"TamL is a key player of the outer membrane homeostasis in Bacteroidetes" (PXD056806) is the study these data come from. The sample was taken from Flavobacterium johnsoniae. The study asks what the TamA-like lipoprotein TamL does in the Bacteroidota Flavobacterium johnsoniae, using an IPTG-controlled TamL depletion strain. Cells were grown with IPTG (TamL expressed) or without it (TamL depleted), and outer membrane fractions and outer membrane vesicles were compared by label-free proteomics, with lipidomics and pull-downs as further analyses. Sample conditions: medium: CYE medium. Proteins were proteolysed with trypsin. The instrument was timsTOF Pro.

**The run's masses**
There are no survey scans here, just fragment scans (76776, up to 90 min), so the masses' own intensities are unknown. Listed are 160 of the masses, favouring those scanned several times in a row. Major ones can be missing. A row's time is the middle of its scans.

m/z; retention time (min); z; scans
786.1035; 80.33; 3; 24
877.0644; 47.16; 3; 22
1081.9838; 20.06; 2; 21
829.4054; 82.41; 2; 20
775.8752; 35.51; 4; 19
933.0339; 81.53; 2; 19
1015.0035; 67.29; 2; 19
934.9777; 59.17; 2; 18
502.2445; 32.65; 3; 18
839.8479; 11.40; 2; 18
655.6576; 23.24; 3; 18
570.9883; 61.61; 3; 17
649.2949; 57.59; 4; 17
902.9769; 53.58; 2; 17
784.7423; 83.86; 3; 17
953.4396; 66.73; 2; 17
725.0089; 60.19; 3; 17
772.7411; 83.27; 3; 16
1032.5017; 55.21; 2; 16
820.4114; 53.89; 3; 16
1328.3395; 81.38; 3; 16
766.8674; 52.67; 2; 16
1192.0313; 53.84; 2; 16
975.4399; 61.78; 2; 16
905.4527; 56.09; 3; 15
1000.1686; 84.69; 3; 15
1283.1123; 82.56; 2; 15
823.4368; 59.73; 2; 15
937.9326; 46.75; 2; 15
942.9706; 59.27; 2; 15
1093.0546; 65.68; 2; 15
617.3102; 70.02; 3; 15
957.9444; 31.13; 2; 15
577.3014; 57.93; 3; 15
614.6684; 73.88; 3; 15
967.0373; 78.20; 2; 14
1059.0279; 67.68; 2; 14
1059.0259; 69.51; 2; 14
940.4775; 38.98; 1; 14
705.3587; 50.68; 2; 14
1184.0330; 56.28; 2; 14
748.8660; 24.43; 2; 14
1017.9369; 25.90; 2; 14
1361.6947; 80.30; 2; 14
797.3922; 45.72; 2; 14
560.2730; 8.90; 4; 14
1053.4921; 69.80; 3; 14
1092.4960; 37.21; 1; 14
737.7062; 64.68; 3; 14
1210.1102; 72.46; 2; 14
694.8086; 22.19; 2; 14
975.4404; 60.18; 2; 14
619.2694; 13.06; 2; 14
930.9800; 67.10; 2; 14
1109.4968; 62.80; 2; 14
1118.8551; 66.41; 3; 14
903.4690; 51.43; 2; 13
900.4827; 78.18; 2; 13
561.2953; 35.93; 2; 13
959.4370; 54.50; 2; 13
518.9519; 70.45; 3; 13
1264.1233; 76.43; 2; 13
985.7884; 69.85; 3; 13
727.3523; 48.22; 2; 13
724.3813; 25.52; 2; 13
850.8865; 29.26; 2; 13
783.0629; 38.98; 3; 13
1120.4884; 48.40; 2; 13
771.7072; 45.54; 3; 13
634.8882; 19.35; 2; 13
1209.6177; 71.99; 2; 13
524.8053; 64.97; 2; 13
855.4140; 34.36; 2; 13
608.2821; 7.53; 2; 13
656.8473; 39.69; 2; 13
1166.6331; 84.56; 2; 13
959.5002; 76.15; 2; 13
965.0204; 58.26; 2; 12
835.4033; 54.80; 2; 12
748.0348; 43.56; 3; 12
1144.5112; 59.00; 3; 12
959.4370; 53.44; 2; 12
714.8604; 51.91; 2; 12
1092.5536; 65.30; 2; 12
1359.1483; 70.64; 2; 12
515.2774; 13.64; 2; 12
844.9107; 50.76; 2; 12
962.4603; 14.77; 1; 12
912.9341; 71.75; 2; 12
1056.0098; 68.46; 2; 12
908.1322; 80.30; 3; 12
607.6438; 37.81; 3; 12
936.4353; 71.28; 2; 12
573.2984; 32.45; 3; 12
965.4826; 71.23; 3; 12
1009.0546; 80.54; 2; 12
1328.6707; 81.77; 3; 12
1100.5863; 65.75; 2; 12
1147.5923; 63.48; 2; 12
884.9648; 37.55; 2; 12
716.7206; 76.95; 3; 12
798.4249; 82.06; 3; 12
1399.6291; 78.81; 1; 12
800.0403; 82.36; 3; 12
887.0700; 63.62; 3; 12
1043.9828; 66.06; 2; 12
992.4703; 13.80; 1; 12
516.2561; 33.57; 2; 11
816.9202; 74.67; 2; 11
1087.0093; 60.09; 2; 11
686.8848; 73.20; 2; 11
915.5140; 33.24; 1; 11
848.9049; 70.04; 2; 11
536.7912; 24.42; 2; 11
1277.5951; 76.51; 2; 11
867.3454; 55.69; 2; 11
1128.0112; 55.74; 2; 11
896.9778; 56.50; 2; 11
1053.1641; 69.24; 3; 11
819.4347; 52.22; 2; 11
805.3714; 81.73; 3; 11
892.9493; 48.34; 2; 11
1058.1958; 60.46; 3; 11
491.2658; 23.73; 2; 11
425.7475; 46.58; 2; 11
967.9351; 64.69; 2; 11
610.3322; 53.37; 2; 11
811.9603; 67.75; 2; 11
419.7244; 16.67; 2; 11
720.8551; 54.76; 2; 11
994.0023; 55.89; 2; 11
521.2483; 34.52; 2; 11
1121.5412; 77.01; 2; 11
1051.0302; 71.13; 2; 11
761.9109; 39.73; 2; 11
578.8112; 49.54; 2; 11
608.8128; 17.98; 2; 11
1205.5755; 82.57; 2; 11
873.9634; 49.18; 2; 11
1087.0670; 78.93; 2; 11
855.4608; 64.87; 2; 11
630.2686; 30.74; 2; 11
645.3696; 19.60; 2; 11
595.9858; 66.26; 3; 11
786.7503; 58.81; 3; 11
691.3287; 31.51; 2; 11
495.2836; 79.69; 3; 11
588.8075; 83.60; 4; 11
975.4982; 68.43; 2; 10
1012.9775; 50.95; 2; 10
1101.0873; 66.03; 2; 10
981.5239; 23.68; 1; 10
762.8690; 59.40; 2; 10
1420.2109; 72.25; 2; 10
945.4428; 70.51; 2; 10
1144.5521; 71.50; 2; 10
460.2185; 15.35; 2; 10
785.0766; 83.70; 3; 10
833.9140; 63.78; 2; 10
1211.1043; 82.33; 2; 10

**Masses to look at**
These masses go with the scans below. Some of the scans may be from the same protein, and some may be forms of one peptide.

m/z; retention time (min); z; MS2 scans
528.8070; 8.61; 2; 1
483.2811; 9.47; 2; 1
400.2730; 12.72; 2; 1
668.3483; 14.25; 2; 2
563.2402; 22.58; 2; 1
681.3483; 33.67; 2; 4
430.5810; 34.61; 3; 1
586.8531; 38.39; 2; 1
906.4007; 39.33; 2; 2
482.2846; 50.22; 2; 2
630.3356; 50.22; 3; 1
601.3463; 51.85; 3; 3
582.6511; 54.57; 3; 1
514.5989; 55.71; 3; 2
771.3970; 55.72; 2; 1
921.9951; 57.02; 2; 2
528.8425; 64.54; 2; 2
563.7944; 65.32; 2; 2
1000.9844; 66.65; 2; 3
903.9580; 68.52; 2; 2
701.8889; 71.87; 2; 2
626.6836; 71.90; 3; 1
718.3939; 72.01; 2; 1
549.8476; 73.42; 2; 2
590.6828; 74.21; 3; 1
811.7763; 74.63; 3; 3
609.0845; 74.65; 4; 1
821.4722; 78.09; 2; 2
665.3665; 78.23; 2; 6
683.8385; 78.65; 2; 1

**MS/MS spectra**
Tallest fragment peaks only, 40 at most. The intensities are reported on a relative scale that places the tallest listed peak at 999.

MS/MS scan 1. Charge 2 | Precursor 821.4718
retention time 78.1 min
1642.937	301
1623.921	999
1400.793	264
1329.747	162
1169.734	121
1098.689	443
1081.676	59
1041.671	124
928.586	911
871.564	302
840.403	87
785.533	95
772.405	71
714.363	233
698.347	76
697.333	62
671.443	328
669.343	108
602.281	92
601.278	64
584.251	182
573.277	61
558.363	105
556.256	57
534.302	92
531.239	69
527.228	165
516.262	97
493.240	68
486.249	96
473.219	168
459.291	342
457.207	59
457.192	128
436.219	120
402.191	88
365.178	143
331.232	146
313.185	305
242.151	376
Labelled peaks: {"242.151": "b2", "313.185": "b3", "331.232": "y3", "459.291": "y5", "473.219": "b4", "527.228": "b5-NH3", "558.363": "y6", "584.251": "b6-NH3", "601.278": "b6", "671.443": "y7", "697.333": "b7-NH3", "714.363": "b7", "840.403": "b9-H2O", "871.564": "y9", "928.586": "y10", "1041.671": "y11", "1081.676": "y12-NH3", "1098.689": "y12", "1169.734": "y13", "1329.747": "y14", "1400.793": "y15"}
Top candidate: QLAC[+57.0215]AGIGSLLVGAALK - confident, 99%

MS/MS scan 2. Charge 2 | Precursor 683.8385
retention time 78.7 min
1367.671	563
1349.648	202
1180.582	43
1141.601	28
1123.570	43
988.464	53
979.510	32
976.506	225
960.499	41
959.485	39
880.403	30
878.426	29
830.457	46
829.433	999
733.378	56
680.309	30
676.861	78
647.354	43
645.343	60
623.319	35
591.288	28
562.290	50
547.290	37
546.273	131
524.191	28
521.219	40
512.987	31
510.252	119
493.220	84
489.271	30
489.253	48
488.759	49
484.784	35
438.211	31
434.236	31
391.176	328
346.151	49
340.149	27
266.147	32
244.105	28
Labelled peaks: {"244.105": "b2", "391.176": "b3", "488.759": "y9^2", "489.253": "y4", "546.273": "y5", "562.290": "y10^2", "645.343": "y6", "829.433": "y8", "878.426": "b8", "959.485": "y9-NH3", "976.506": "y9", "988.464": "b10-H2O", "1123.570": "y10", "1180.582": "y11"}
Top candidate: WGFFPSVGGAWR - confident, 99%

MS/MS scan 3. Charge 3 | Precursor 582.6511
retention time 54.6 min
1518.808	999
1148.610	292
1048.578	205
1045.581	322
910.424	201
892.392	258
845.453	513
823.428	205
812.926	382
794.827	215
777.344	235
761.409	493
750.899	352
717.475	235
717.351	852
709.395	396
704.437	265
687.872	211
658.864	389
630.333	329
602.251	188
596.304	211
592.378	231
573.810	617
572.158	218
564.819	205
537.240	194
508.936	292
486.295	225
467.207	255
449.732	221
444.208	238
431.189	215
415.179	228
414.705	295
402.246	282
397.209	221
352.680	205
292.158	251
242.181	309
Labelled peaks: {"402.246": "y3", "444.208": "internal-KADE", "573.810": "y10^2", "658.864": "y12^2", "709.395": "y13^2", "717.351": "y6", "750.899": "y14-H2O^2", "845.453": "y7", "1045.581": "y9", "1518.808": "y14"}
Top candidate: NLTTAVTSIKADELNR - confident, 99%

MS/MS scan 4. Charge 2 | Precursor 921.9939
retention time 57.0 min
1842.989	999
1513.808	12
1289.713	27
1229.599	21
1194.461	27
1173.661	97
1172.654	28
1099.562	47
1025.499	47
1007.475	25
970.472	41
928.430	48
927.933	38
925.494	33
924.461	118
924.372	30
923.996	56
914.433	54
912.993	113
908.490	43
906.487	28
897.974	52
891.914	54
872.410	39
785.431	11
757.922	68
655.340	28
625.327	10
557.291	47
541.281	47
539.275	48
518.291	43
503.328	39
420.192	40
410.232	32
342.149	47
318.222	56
Labelled peaks: {"503.328": "y4", "539.275": "b5-H2O", "557.291": "b5", "912.993": "p-H2O^2", "1007.475": "b9-H2O", "1025.499": "b9", "1172.654": "y10", "1513.808": "y13", "1842.989": "p"}
Top candidate: ESLNLNPEQTTLLDKK - probable, 90%

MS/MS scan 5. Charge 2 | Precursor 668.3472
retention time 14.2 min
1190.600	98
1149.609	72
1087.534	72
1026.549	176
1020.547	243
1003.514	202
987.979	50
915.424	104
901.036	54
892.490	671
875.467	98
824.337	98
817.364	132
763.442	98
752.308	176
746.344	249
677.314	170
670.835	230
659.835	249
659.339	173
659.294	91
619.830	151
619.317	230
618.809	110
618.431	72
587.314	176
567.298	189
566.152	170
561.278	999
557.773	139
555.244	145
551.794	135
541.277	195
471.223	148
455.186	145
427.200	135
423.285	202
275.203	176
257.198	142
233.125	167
Labelled peaks: {"257.198": "y2-H2O", "275.203": "y2", "555.244": "b5-H2O", "618.809": "y10^2", "659.339": "p-H2O^2", "659.835": "p-NH3^2", "763.442": "y6", "875.467": "y7-NH3", "892.490": "y7", "1003.514": "y8-NH3", "1020.547": "y8", "1149.609": "y9"}
Top candidate: VSEQENQVFKK - confident, 99%

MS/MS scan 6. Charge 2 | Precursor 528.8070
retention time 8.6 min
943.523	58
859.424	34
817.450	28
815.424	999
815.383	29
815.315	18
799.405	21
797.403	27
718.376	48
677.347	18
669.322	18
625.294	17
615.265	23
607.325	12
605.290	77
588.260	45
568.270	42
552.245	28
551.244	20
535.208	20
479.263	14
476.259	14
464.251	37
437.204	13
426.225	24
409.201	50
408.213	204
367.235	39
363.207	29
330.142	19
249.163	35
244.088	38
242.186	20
Labelled peaks: {"242.186": "b2", "330.142": "internal-NNT", "408.213": "y7^2", "568.270": "internal-PIENN", "588.260": "y5-NH3", "605.290": "y5", "669.322": "internal-PIENNT", "718.376": "y6", "815.424": "y7", "943.523": "y8"}
Top candidate: IKPIENNTK - confident, 99%

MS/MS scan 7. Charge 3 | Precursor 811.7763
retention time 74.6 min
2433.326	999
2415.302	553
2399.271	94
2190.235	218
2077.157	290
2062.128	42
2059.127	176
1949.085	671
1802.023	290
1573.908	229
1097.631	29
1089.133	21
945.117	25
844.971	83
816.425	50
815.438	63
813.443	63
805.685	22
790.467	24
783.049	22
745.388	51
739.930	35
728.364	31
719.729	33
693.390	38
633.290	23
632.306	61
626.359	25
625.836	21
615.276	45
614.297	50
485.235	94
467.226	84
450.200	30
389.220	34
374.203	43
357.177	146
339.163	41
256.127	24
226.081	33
Labelled peaks: {"226.081": "b2-H2O", "339.163": "b3-H2O", "357.177": "b3", "389.220": "internal-LQF", "467.226": "b4-H2O", "485.235": "b4", "614.297": "b5-H2O", "615.276": "b5-NH3", "632.306": "b5", "728.364": "b6-NH3", "745.388": "b6", "815.438": "y7", "844.971": "y15^2", "1573.908": "y14", "1802.023": "y16", "1949.085": "y17", "2059.127": "y18-H2O", "2077.157": "y18", "2190.235": "y19", "2433.326": "p"}
Top candidate: ENLQFIDPLLHGIKPIENNTK - probable, 90%

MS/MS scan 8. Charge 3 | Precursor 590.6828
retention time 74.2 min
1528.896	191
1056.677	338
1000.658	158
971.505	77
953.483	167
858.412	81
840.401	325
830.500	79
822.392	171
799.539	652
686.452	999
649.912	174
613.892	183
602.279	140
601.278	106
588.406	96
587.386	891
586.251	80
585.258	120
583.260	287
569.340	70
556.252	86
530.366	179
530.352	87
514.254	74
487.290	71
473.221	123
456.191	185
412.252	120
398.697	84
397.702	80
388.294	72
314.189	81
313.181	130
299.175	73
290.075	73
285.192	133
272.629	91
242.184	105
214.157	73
Relative to scan 1, the neutral mass is about 128.10 Da heavier. The peaks in common include that scan's b3, b4 and b6. Shifted by that mass: scan 1's y5 to 587.386 (y6 here), y6 to 686.452 (y7 here), y7 to 799.539 (y8 here), y10 to 1056.677 (y11 here), y15 to 1528.896 (y16 here).
Labelled peaks: {"214.157": "a2", "242.184": "internal-LK", "285.192": "a3", "313.181": "b3", "388.294": "y3", "456.191": "b4-NH3", "473.221": "b4", "530.366": "y5", "583.260": "b6-H2O", "587.386": "y6", "601.278": "b6", "613.892": "y13^2", "686.452": "y7", "799.539": "y8", "840.401": "b9-H2O", "858.412": "b9", "953.483": "b10-H2O", "971.505": "b10", "1056.677": "y11", "1528.896": "y16"}
Top candidate: QLAC[+57.0215]AGIGSLLVGAALKK - confident, 99%

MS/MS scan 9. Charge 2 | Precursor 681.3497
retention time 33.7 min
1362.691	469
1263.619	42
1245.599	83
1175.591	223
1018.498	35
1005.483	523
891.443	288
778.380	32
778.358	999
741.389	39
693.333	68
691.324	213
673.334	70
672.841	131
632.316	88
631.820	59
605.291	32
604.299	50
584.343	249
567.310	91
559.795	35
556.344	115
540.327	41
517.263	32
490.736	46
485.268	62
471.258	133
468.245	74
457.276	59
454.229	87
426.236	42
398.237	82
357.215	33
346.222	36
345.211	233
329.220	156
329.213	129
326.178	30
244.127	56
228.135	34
Labelled peaks: {"228.135": "internal-LN", "244.127": "b3", "329.220": "a4", "345.211": "y3", "357.215": "b4", "454.229": "b5-NH3", "471.258": "b5", "517.263": "y5", "556.344": "a6", "559.795": "y11^2", "567.310": "b6-NH3", "584.343": "b6", "604.299": "y6", "631.820": "y13^2", "672.841": "p-NH3^2", "691.324": "y7", "741.389": "b8-NH3", "778.358": "y8", "891.443": "y9", "1005.483": "y10", "1175.591": "y12", "1245.599": "y13-NH3"}
Top candidate: VSGLNISSSGDPTK - confident, 99%

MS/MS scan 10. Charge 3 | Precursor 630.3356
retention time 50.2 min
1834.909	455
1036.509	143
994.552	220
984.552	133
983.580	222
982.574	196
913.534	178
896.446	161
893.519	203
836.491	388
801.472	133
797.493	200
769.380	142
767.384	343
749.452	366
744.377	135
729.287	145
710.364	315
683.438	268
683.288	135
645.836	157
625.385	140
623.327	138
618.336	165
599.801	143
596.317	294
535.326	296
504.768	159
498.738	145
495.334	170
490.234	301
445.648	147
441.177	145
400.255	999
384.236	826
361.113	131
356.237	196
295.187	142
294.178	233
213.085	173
Labelled peaks: {"294.178": "y2", "356.237": "a3", "384.236": "b3", "490.234": "b10-NH3^2", "498.738": "b10^2", "535.326": "y4", "596.317": "b5", "710.364": "b7", "744.377": "y15-H2O^2", "749.452": "y6", "767.384": "b8", "836.491": "y7", "893.519": "y8", "994.552": "y9"}
Top candidate: RVQPDGGGQTGSTLQIFK - confident, 99%

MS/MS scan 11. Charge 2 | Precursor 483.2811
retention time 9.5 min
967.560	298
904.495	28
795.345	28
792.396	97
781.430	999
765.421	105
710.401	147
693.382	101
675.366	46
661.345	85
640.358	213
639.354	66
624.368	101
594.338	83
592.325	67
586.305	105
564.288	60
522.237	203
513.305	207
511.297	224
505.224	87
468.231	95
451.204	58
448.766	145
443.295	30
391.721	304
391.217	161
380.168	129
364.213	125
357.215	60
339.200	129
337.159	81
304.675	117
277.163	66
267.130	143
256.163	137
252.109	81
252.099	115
Labelled peaks: {"256.163": "b3", "337.159": "internal-AQH", "357.215": "y3-NH3", "380.168": "internal-QHN", "391.217": "y7^2", "451.204": "internal-AQHN", "511.297": "y4", "592.325": "b6", "639.354": "y5", "710.401": "y6", "781.430": "y7"}
Top candidate: ALAAQHNLK - confident, 99%

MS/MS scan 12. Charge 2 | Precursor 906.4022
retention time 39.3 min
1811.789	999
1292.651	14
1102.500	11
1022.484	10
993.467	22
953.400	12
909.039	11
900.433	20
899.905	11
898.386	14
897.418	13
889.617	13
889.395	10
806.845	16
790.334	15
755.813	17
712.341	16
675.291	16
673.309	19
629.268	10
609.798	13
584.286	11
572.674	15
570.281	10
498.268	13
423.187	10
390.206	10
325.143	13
Labelled peaks: {"755.813": "y12^2", "790.334": "y6", "953.400": "y7", "1811.789": "p"}
Top candidate: LSTSHGEFYDSYYSR - possible, 60%

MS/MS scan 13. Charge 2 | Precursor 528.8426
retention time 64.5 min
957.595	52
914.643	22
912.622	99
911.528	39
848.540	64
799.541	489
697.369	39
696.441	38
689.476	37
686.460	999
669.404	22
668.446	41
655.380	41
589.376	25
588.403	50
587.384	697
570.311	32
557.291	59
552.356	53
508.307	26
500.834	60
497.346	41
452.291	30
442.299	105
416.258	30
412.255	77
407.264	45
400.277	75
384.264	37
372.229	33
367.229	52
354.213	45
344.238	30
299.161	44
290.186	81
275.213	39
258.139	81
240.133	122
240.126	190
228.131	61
Relative to scan 8, the neutral mass is about 713.36 Da lighter. Shared peaks include that scan's y6, y7 and y8.
Labelled peaks: {"240.133": "b3-H2O", "384.264": "internal-AALK", "400.277": "y8^2", "442.299": "y4-NH3", "452.291": "b5-H2O", "587.384": "y6", "669.404": "b8", "686.460": "y7", "799.541": "y8", "912.622": "y9"}
Top candidate: GSLLVGAALKK - confident, 99%

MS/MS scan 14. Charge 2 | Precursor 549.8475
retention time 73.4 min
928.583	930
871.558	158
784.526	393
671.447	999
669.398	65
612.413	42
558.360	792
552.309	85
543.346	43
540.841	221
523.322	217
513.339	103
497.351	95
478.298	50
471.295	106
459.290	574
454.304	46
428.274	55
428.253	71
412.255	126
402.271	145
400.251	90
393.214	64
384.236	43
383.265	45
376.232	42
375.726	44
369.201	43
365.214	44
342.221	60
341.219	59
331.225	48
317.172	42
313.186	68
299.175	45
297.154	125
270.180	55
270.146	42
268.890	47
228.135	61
Against scan 1, the neutral mass is about 543.25 Da lighter. Recurring here: that scan's y5, y6, y7, y9 and y10.
Labelled peaks: {"228.135": "b3", "270.180": "internal-LVG", "297.154": "b4-H2O", "313.186": "internal-GAAL", "341.219": "internal-LVGA", "383.265": "internal-LLVG", "402.271": "y4", "428.253": "b5", "459.290": "y5", "523.322": "b6-H2O", "540.841": "p-H2O^2", "558.360": "y6", "671.447": "y7", "784.526": "y8", "871.558": "y9", "928.583": "y10"}
Top candidate: GIGSLLVGAALK - confident, 99%

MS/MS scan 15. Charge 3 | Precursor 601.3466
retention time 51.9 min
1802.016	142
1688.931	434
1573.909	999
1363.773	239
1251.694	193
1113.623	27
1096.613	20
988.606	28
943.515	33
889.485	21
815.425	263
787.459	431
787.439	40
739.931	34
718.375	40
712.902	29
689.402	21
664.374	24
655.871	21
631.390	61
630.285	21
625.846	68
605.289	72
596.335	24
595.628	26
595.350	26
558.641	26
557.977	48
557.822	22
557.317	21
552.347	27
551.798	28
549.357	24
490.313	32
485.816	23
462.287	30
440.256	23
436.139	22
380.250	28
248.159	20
Against scan 6, this peptide measures about 745.42 Da heavier. Recurring here: that scan's y5, y6, y7 and y8.
Labelled peaks: {"248.159": "y2", "552.347": "b5", "557.317": "y10^2", "557.822": "y10^2 isotope", "595.350": "p-H2O^3", "605.289": "y5", "625.846": "y11^2", "631.390": "internal-PLLHGI", "689.402": "b6", "718.375": "y6", "787.459": "y14^2", "815.425": "y7", "943.515": "y8", "1096.613": "y10-NH3", "1113.623": "y10", "1363.773": "y12", "1573.909": "y14", "1688.931": "y15", "1802.016": "p"}
Top candidate: IDPLLHGIKPIENNTK - confident, 99%

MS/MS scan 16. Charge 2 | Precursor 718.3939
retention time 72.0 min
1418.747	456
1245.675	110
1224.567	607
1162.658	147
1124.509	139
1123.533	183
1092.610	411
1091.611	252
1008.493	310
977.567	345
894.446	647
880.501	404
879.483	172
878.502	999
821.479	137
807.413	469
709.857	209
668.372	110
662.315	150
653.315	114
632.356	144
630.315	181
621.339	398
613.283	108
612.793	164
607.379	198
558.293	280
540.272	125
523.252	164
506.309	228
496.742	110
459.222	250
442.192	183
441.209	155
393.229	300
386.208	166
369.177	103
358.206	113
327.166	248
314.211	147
Labelled peaks: {"327.166": "b4-H2O", "386.208": "internal-TANV", "441.209": "b5-H2O", "442.192": "b5-NH3", "459.222": "b5", "540.272": "b6-H2O", "558.293": "b6", "607.379": "y5", "632.356": "y12^2", "821.479": "y7", "878.502": "y8", "977.567": "y9", "1091.611": "y10", "1162.658": "y11", "1245.675": "y12-H2O"}
Top candidate: TATANVGVDFSILK - confident, 99%
Likely interfering peptide: LVTDNSWDIAFR, charge 2, m/z 718.86; its peaks: b3 314.211, y3 393.229, y4 506.309, y5 621.339, b6 630.315, y6 807.413, y7 894.446, y8 1008.493, y10 1224.567

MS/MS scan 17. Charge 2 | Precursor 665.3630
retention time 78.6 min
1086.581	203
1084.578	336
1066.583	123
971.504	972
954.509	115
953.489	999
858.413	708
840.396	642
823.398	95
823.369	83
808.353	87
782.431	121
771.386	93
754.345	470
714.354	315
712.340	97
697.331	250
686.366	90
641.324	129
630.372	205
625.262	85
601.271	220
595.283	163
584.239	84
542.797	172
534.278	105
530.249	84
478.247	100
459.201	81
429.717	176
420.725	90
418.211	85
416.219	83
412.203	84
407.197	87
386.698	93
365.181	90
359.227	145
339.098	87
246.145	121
Against scan 1, this peptide measures about 312.22 Da lighter. Recurring here: that scan's b6 and b7. Moved by the same mass: that scan's y6 to 246.145 (y3 here), y7 to 359.227 (y4 here).
Labelled peaks: {"246.145": "y3", "359.227": "y4", "584.239": "b6-NH3", "601.271": "b6", "686.366": "a7", "697.331": "b7-NH3", "714.354": "b7", "754.345": "b8-NH3", "771.386": "b8", "840.396": "b9-H2O", "858.413": "b9", "953.489": "b10-H2O", "971.504": "b10", "1066.583": "b11-H2O", "1084.578": "b11"}
Top candidate: QLAC[+57.0215]AGIGSLLVGA - probable, 90%

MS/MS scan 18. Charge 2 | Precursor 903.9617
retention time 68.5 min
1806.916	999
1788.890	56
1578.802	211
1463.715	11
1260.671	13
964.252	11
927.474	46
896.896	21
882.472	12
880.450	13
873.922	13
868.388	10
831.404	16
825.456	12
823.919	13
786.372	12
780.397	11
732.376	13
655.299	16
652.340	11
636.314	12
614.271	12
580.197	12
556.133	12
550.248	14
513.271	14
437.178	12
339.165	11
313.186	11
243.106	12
Labelled peaks: {"655.299": "y5", "780.397": "b7-H2O", "880.450": "y7", "927.474": "b8", "1578.802": "y13", "1806.916": "p"}
Top candidate: NNM[+15.9949]IIVPEKPM[+15.9949]VFDK - possible, 60%

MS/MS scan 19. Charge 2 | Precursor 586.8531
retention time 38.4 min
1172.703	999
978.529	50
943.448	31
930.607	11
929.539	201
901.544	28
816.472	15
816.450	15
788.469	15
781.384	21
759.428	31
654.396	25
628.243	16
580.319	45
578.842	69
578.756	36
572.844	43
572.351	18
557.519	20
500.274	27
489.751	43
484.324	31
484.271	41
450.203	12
Labelled peaks: {"484.271": "y5-NH3", "484.324": "b4", "654.396": "b6-H2O", "759.428": "b7", "816.450": "b8", "901.544": "a9", "929.539": "b9", "1172.703": "p"}
Top candidate: RITLSTSGIPK - probable, 90%

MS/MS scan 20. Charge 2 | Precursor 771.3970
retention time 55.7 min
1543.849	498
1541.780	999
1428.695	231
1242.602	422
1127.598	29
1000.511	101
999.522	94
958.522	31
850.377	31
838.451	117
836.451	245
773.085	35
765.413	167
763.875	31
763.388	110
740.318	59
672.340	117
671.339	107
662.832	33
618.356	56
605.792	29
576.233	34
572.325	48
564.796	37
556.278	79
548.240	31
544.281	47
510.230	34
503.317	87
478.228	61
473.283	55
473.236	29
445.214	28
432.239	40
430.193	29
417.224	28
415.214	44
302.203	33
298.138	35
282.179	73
Labelled peaks: {"282.179": "b3-H2O", "415.214": "b4", "430.193": "internal-SVDQ", "503.317": "y4", "618.356": "y5", "662.832": "y11-NH3^2", "671.339": "y11^2", "765.413": "y6", "836.451": "y7", "999.522": "y8", "1242.602": "y10", "1428.695": "y12", "1541.780": "p"}
Top candidate: LSVDQYAFDDKLK - confident, 99%

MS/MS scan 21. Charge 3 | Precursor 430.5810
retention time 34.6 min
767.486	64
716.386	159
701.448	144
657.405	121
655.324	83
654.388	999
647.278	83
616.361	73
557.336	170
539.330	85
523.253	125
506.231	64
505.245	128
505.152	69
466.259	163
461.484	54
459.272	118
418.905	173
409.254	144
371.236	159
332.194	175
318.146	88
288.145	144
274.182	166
Labelled peaks: {"274.182": "y2", "371.236": "y3", "505.245": "b5-H2O", "506.231": "b5-NH3", "523.253": "b5", "539.330": "y5-H2O", "557.336": "y5", "654.388": "y6", "716.386": "b7-NH3", "767.486": "y7"}
Top candidate: QAVSHLPVSPVR - probable, 90%

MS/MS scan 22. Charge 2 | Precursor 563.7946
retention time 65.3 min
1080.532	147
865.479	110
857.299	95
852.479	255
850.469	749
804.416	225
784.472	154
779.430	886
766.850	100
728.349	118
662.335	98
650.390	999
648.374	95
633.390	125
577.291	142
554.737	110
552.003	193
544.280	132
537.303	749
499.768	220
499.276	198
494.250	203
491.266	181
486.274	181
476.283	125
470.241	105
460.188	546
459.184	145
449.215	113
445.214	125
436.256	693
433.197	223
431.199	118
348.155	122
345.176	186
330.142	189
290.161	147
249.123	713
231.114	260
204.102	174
Labelled peaks: {"249.123": "a2", "330.142": "b3-H2O", "348.155": "b3", "436.256": "y4", "459.184": "b4-H2O", "499.276": "y9^2", "537.303": "y5", "650.390": "y6", "779.430": "y7", "850.469": "y8"}
Top candidate: EFAELTAFAK - confident, 99%

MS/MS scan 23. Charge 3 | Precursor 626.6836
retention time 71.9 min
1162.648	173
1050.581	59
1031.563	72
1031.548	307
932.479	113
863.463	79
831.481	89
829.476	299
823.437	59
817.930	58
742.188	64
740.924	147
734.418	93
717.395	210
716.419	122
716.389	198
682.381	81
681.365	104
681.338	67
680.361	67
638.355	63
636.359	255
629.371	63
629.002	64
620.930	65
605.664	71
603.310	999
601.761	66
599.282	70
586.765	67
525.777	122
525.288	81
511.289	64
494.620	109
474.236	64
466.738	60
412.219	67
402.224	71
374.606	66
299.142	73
Labelled peaks: {"525.288": "b10^2", "603.310": "y5", "629.371": "b12-H2O^2", "716.389": "y6", "716.419": "b7-H2O", "734.418": "b7", "829.476": "y7", "863.463": "b8", "932.479": "b9-H2O", "1031.548": "b10-H2O", "1162.648": "b11"}
Top candidate: LHDGLVVESVLIPTETR - probable, 90%

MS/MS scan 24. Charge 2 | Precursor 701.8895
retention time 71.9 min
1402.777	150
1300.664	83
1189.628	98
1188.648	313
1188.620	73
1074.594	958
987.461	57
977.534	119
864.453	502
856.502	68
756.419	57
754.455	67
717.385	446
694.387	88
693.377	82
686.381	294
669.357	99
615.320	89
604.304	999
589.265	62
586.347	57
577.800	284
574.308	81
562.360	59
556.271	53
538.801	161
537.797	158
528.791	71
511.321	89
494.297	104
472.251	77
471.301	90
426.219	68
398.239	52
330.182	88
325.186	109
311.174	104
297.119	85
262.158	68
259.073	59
Labelled peaks: {"311.174": "b3-H2O", "325.186": "internal-NPL", "472.251": "y4-H2O", "528.791": "y10-H2O^2", "537.797": "y10^2", "604.304": "y6", "669.357": "b6-NH3", "686.381": "b6", "693.377": "p-NH3^2", "717.385": "y7", "856.502": "b8", "864.453": "y8", "977.534": "y9", "1074.594": "y10", "1188.648": "y11"}
Top candidate: LTNPLFIGGDSIR - confident, 99%

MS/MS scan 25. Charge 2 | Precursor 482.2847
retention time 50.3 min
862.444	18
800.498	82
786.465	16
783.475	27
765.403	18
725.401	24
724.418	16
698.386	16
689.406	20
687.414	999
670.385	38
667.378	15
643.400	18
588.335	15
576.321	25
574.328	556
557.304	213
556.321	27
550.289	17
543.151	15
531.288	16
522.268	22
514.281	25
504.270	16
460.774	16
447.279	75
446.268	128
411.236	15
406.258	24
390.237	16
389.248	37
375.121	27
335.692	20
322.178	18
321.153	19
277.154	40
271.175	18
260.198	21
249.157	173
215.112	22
Labelled peaks: {"249.157": "a2", "271.175": "y2-NH3", "277.154": "b2", "335.692": "y6-NH3^2", "389.248": "y3", "390.237": "b3", "446.268": "y4", "556.321": "y5-H2O", "557.304": "b5-H2O", "574.328": "y5", "670.385": "y6-NH3", "687.414": "y6", "783.475": "y7-NH3", "800.498": "y7"}
Top candidate: YLLQGTLR - confident, 99%

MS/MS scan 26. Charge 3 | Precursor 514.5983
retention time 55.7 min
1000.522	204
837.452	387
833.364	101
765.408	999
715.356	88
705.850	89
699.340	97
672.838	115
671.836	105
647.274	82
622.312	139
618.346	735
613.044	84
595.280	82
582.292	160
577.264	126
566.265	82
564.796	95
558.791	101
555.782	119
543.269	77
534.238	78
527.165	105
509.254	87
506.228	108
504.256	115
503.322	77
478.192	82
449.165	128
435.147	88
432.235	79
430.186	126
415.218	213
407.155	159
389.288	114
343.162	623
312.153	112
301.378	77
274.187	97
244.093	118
Same neutral mass as scan 20, at another charge and at about the same time. Shared peaks include scan 20's b4, y4, y5 and y6.
Labelled peaks: {"343.162": "internal-VDQ", "407.155": "internal-DQY", "415.218": "b4", "449.165": "internal-AFDD", "478.192": "internal-DQYA", "503.322": "y4", "506.228": "internal-VDQY", "543.269": "b5", "555.782": "y9-NH3^2", "618.346": "y5", "705.850": "y12-H2O^2", "765.408": "y6"}
Top candidate: LSVDQYAFDDKLK - probable, 90%

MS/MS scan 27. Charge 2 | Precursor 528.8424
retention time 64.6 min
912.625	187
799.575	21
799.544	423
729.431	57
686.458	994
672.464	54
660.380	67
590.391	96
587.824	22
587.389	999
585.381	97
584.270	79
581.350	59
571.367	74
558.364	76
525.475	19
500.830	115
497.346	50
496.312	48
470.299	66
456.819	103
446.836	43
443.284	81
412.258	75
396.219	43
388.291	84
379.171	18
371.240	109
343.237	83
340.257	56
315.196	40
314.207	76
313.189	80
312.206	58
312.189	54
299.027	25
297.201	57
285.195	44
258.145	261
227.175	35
Same precursor as scan 13 and at about the same time. Shared peaks include scan 13's y6, y7, y8 and y9.
Labelled peaks: {"227.175": "internal-LL", "258.145": "b3", "313.189": "internal-GAAL", "314.207": "internal-SLL", "388.291": "y3", "456.819": "y9^2", "470.299": "b5", "587.389": "y6", "686.458": "y7", "799.544": "y8", "912.625": "y9"}
Top candidate: GSLLVGAALKK - confident, 99%

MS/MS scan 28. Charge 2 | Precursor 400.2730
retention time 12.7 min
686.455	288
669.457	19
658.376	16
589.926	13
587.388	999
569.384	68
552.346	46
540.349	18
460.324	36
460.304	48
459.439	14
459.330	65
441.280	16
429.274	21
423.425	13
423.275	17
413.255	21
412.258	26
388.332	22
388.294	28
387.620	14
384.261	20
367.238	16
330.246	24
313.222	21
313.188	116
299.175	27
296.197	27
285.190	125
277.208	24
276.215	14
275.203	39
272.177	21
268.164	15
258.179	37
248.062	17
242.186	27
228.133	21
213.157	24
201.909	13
Against scan 27, the neutral mass is about 257.14 Da lighter. Shared peaks include that scan's y3, y6 and y7. Shifted by that mass: that scan's b5 to 213.157 (b2 here).
Labelled peaks: {"213.157": "b2", "228.133": "internal-VGA", "242.186": "a3", "258.179": "y2-NH3", "275.203": "y2", "313.188": "internal-GAAL", "313.222": "internal-ALK", "384.261": "a5", "388.294": "y3", "412.258": "b5", "459.330": "y4", "587.388": "y6", "686.455": "y7"}
Top candidate: LVGAALKK - confident, 98%

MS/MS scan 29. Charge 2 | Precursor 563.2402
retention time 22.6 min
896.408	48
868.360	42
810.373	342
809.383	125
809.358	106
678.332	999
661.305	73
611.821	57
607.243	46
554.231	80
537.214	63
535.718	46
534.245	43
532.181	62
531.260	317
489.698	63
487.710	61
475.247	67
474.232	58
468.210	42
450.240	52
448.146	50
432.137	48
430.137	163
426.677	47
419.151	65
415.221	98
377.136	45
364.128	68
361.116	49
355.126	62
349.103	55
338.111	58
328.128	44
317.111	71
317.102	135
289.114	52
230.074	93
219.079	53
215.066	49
Labelled peaks: {"219.079": "internal-SM", "230.074": "b3", "289.114": "a4", "317.111": "b4", "430.137": "b5-H2O", "448.146": "b5", "468.210": "y9-H2O^2", "531.260": "y5", "554.231": "p-H2O^2", "661.305": "y6-NH3", "678.332": "y6", "809.383": "y7", "896.408": "y8"}
Top candidate: DGGSMFGANNR - probable, 90%

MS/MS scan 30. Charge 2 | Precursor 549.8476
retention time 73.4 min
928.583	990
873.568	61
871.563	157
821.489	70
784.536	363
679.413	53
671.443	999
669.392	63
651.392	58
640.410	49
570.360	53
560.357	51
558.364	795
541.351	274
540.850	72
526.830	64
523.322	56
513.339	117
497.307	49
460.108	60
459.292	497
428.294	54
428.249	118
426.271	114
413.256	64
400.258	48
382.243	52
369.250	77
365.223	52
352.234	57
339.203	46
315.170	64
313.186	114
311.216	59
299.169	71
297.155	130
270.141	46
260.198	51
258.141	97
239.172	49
Same precursor as scan 14 and at about the same time. Shared peaks include scan 14's b5, y5, y6, y7, y8, y9 and y10.
Labelled peaks: {"260.198": "y2", "297.155": "b4-H2O", "313.186": "internal-GAAL", "315.170": "b4", "400.258": "a5", "428.249": "b5", "459.292": "y5", "523.322": "b6-H2O", "540.850": "p-H2O^2", "558.364": "y6", "640.410": "b7", "671.443": "y7", "679.413": "b8-H2O", "784.536": "y8", "821.489": "b10-H2O", "871.563": "y9", "928.583": "y10"}
Top candidate: GIGSLLVGAALK - confident, 99%

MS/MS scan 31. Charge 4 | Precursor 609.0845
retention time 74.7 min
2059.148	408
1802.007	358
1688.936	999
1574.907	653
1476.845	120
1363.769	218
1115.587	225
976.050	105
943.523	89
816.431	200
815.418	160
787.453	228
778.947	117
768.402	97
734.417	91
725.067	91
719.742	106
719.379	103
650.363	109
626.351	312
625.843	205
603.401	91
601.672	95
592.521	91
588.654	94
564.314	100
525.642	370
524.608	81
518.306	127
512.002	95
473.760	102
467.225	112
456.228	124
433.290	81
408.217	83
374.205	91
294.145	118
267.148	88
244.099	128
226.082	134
Against scan 15, the neutral mass is about 631.29 Da heavier. Shared peaks include scan 15's y7, y8, y11^2, y12, y14^2 and y15.
Labelled peaks: {"226.082": "b2-H2O", "294.145": "y5-H2O^2", "408.217": "y7^2", "467.225": "b4-H2O", "518.306": "internal-PLLHG", "625.843": "y11^2", "650.363": "y17^3", "778.947": "y14-NH3^2", "787.453": "y14^2", "815.418": "y7", "943.523": "y8", "1363.769": "y12", "1476.845": "y13", "1688.936": "y15", "1802.007": "y16", "2059.148": "y18-H2O"}
Top candidate: ENLQFIDPLLHGIKPIENNTK - probable, 90%

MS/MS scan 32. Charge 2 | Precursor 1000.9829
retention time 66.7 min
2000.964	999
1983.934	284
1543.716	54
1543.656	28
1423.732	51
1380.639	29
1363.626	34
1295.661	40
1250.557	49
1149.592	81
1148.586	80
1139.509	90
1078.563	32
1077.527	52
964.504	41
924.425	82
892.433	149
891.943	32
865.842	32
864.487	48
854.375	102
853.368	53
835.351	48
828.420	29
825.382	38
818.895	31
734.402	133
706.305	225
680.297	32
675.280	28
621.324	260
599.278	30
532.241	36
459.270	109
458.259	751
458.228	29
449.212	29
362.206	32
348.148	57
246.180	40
Labelled peaks: {"246.180": "y2", "449.212": "b4", "458.259": "y4", "621.324": "y5", "706.305": "b6", "734.402": "y6", "818.895": "y14-NH3^2", "825.382": "a7", "835.351": "b7-H2O", "853.368": "b7", "891.943": "y15^2", "924.425": "b8", "1139.509": "b10", "1148.586": "y10", "1149.592": "y10 isotope", "1250.557": "b11-NH3", "1295.661": "y11", "1363.626": "b12-NH3", "1380.639": "b12", "1423.732": "y12", "1543.716": "b13", "2000.964": "p"}
Top candidate: AFETEQFANTQLYPDVK - confident, 99%

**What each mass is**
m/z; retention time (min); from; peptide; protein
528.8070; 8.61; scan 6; IKPIENNTK; PrgI family protein (A0A1M5TU18)
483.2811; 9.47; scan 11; ALAAQHNLK; L-rhamnose isomerase / sugar isomerase (A0A1M5TXK0)
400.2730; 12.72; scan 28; LVGAALKK; PrgI family protein (A0A1M5TU18)
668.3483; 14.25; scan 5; VSEQENQVFKK; guaC
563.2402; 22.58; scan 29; DGGSMFGANNR; SusC-like TonB-dependent receptor (A5FF77)
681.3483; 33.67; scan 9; VSGLNISSSGDPTK; SusC-like TonB-dependent receptor (A5FF77)
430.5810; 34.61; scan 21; QAVSHLPVSPVR; SusC-like TonB-dependent receptor (A5FF77)
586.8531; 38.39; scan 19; RITLSTSGIPK; rlmN
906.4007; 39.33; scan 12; LSTSHGEFYDSYYSR (uncertain); SusC-like TonB-dependent receptor (A5FF77), if the peptide is right
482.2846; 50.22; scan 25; YLLQGTLR; SusC-like TonB-dependent receptor (A5FF77)
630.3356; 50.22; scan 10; RVQPDGGGQTGSTLQIFK; SusC-like TonB-dependent receptor (A5FF77)
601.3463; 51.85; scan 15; IDPLLHGIKPIENNTK; PrgI family protein (A0A1M5TU18)
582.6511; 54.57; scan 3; NLTTAVTSIKADELNR; SusC-like TonB-dependent receptor (A5FF77)
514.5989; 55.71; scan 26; LSVDQYAFDDKLK; SusC-like TonB-dependent receptor (A5FF77)
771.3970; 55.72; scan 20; LSVDQYAFDDKLK; SusC-like TonB-dependent receptor (A5FF77)
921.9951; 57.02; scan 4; ESLNLNPEQTTLLDKK; Peptidase family M3 Oligopeptidase A (A5FMU9)
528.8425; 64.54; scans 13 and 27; GSLLVGAALKK; PrgI family protein (A0A1M5TU18)
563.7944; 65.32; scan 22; EFAELTAFAK; Peptidase family M3 Oligopeptidase A (A5FMU9)
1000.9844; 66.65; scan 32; AFETEQFANTQLYPDVK; Peptidase family M3 Oligopeptidase A (A5FMU9)
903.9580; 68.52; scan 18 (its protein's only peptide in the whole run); NNM[+15.9949]IIVPEKPM[+15.9949]VFDK (uncertain); Uncharacterized protein (A0A1M5IJ75), if the peptide is right (rests on one peptide)
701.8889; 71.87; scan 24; LTNPLFIGGDSIR; SusC-like TonB-dependent receptor (A5FF77)
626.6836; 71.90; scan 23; LHDGLVVESVLIPTETR; rlmN
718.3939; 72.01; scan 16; TATANVGVDFSILK; SusC-like TonB-dependent receptor (A5FF77)
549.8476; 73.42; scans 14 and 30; GIGSLLVGAALK; PrgI family protein (A0A1M5TU18)
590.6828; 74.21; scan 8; QLAC[+57.0215]AGIGSLLVGAALKK; PrgI family protein (A0A1M5TU18)
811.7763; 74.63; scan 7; ENLQFIDPLLHGIKPIENNTK; PrgI family protein (A0A1M5TU18)
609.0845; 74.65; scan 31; ENLQFIDPLLHGIKPIENNTK; PrgI family protein (A0A1M5TU18)
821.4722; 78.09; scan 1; QLAC[+57.0215]AGIGSLLVGAALK; PrgI family protein (A0A1M5TU18)
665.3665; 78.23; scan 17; QLAC[+57.0215]AGIGSLLVGA; PrgI family protein (A0A1M5TU18)
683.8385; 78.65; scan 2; WGFFPSVGGAWR; SusC-like TonB-dependent receptor (A5FF77)

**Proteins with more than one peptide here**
- Scans 1, 6, 7, 8, 13, 14, 15, 17, 27, 28, 30 and 31: 9 peptides of PrgI family protein (SAMN05444388_11241, A0A1M5TU18). These scans cover residues 2-22 and 28-45 of its 74 residues.
- Scans 2, 3, 9, 10, 16, 20, 21, 24, 25, 26 and 29: 10 peptides of SusC-like TonB-dependent receptor (Fjoh_3127, A5FF77). These scans cover residues 118-133, 147-160, 335-347, 371-382, 584-591, 593-615, 686-699 and 776-806 of its 1003 residues. Scan 12 may belong here too.
- Scans 4, 22 and 32: 3 peptides of Peptidase family M3 Oligopeptidase A (Fjoh_0429, A5FMU9). These scans cover residues 121-136, 311-320 and 571-587 of its 675 residues.
- Scans 19 and 23: 2 peptides of Probable dual-specificity RNA methyltransferase RlmN (rlmN, A5FJ06). These scans cover residues 87-103 and 193-203 of its 349 residues.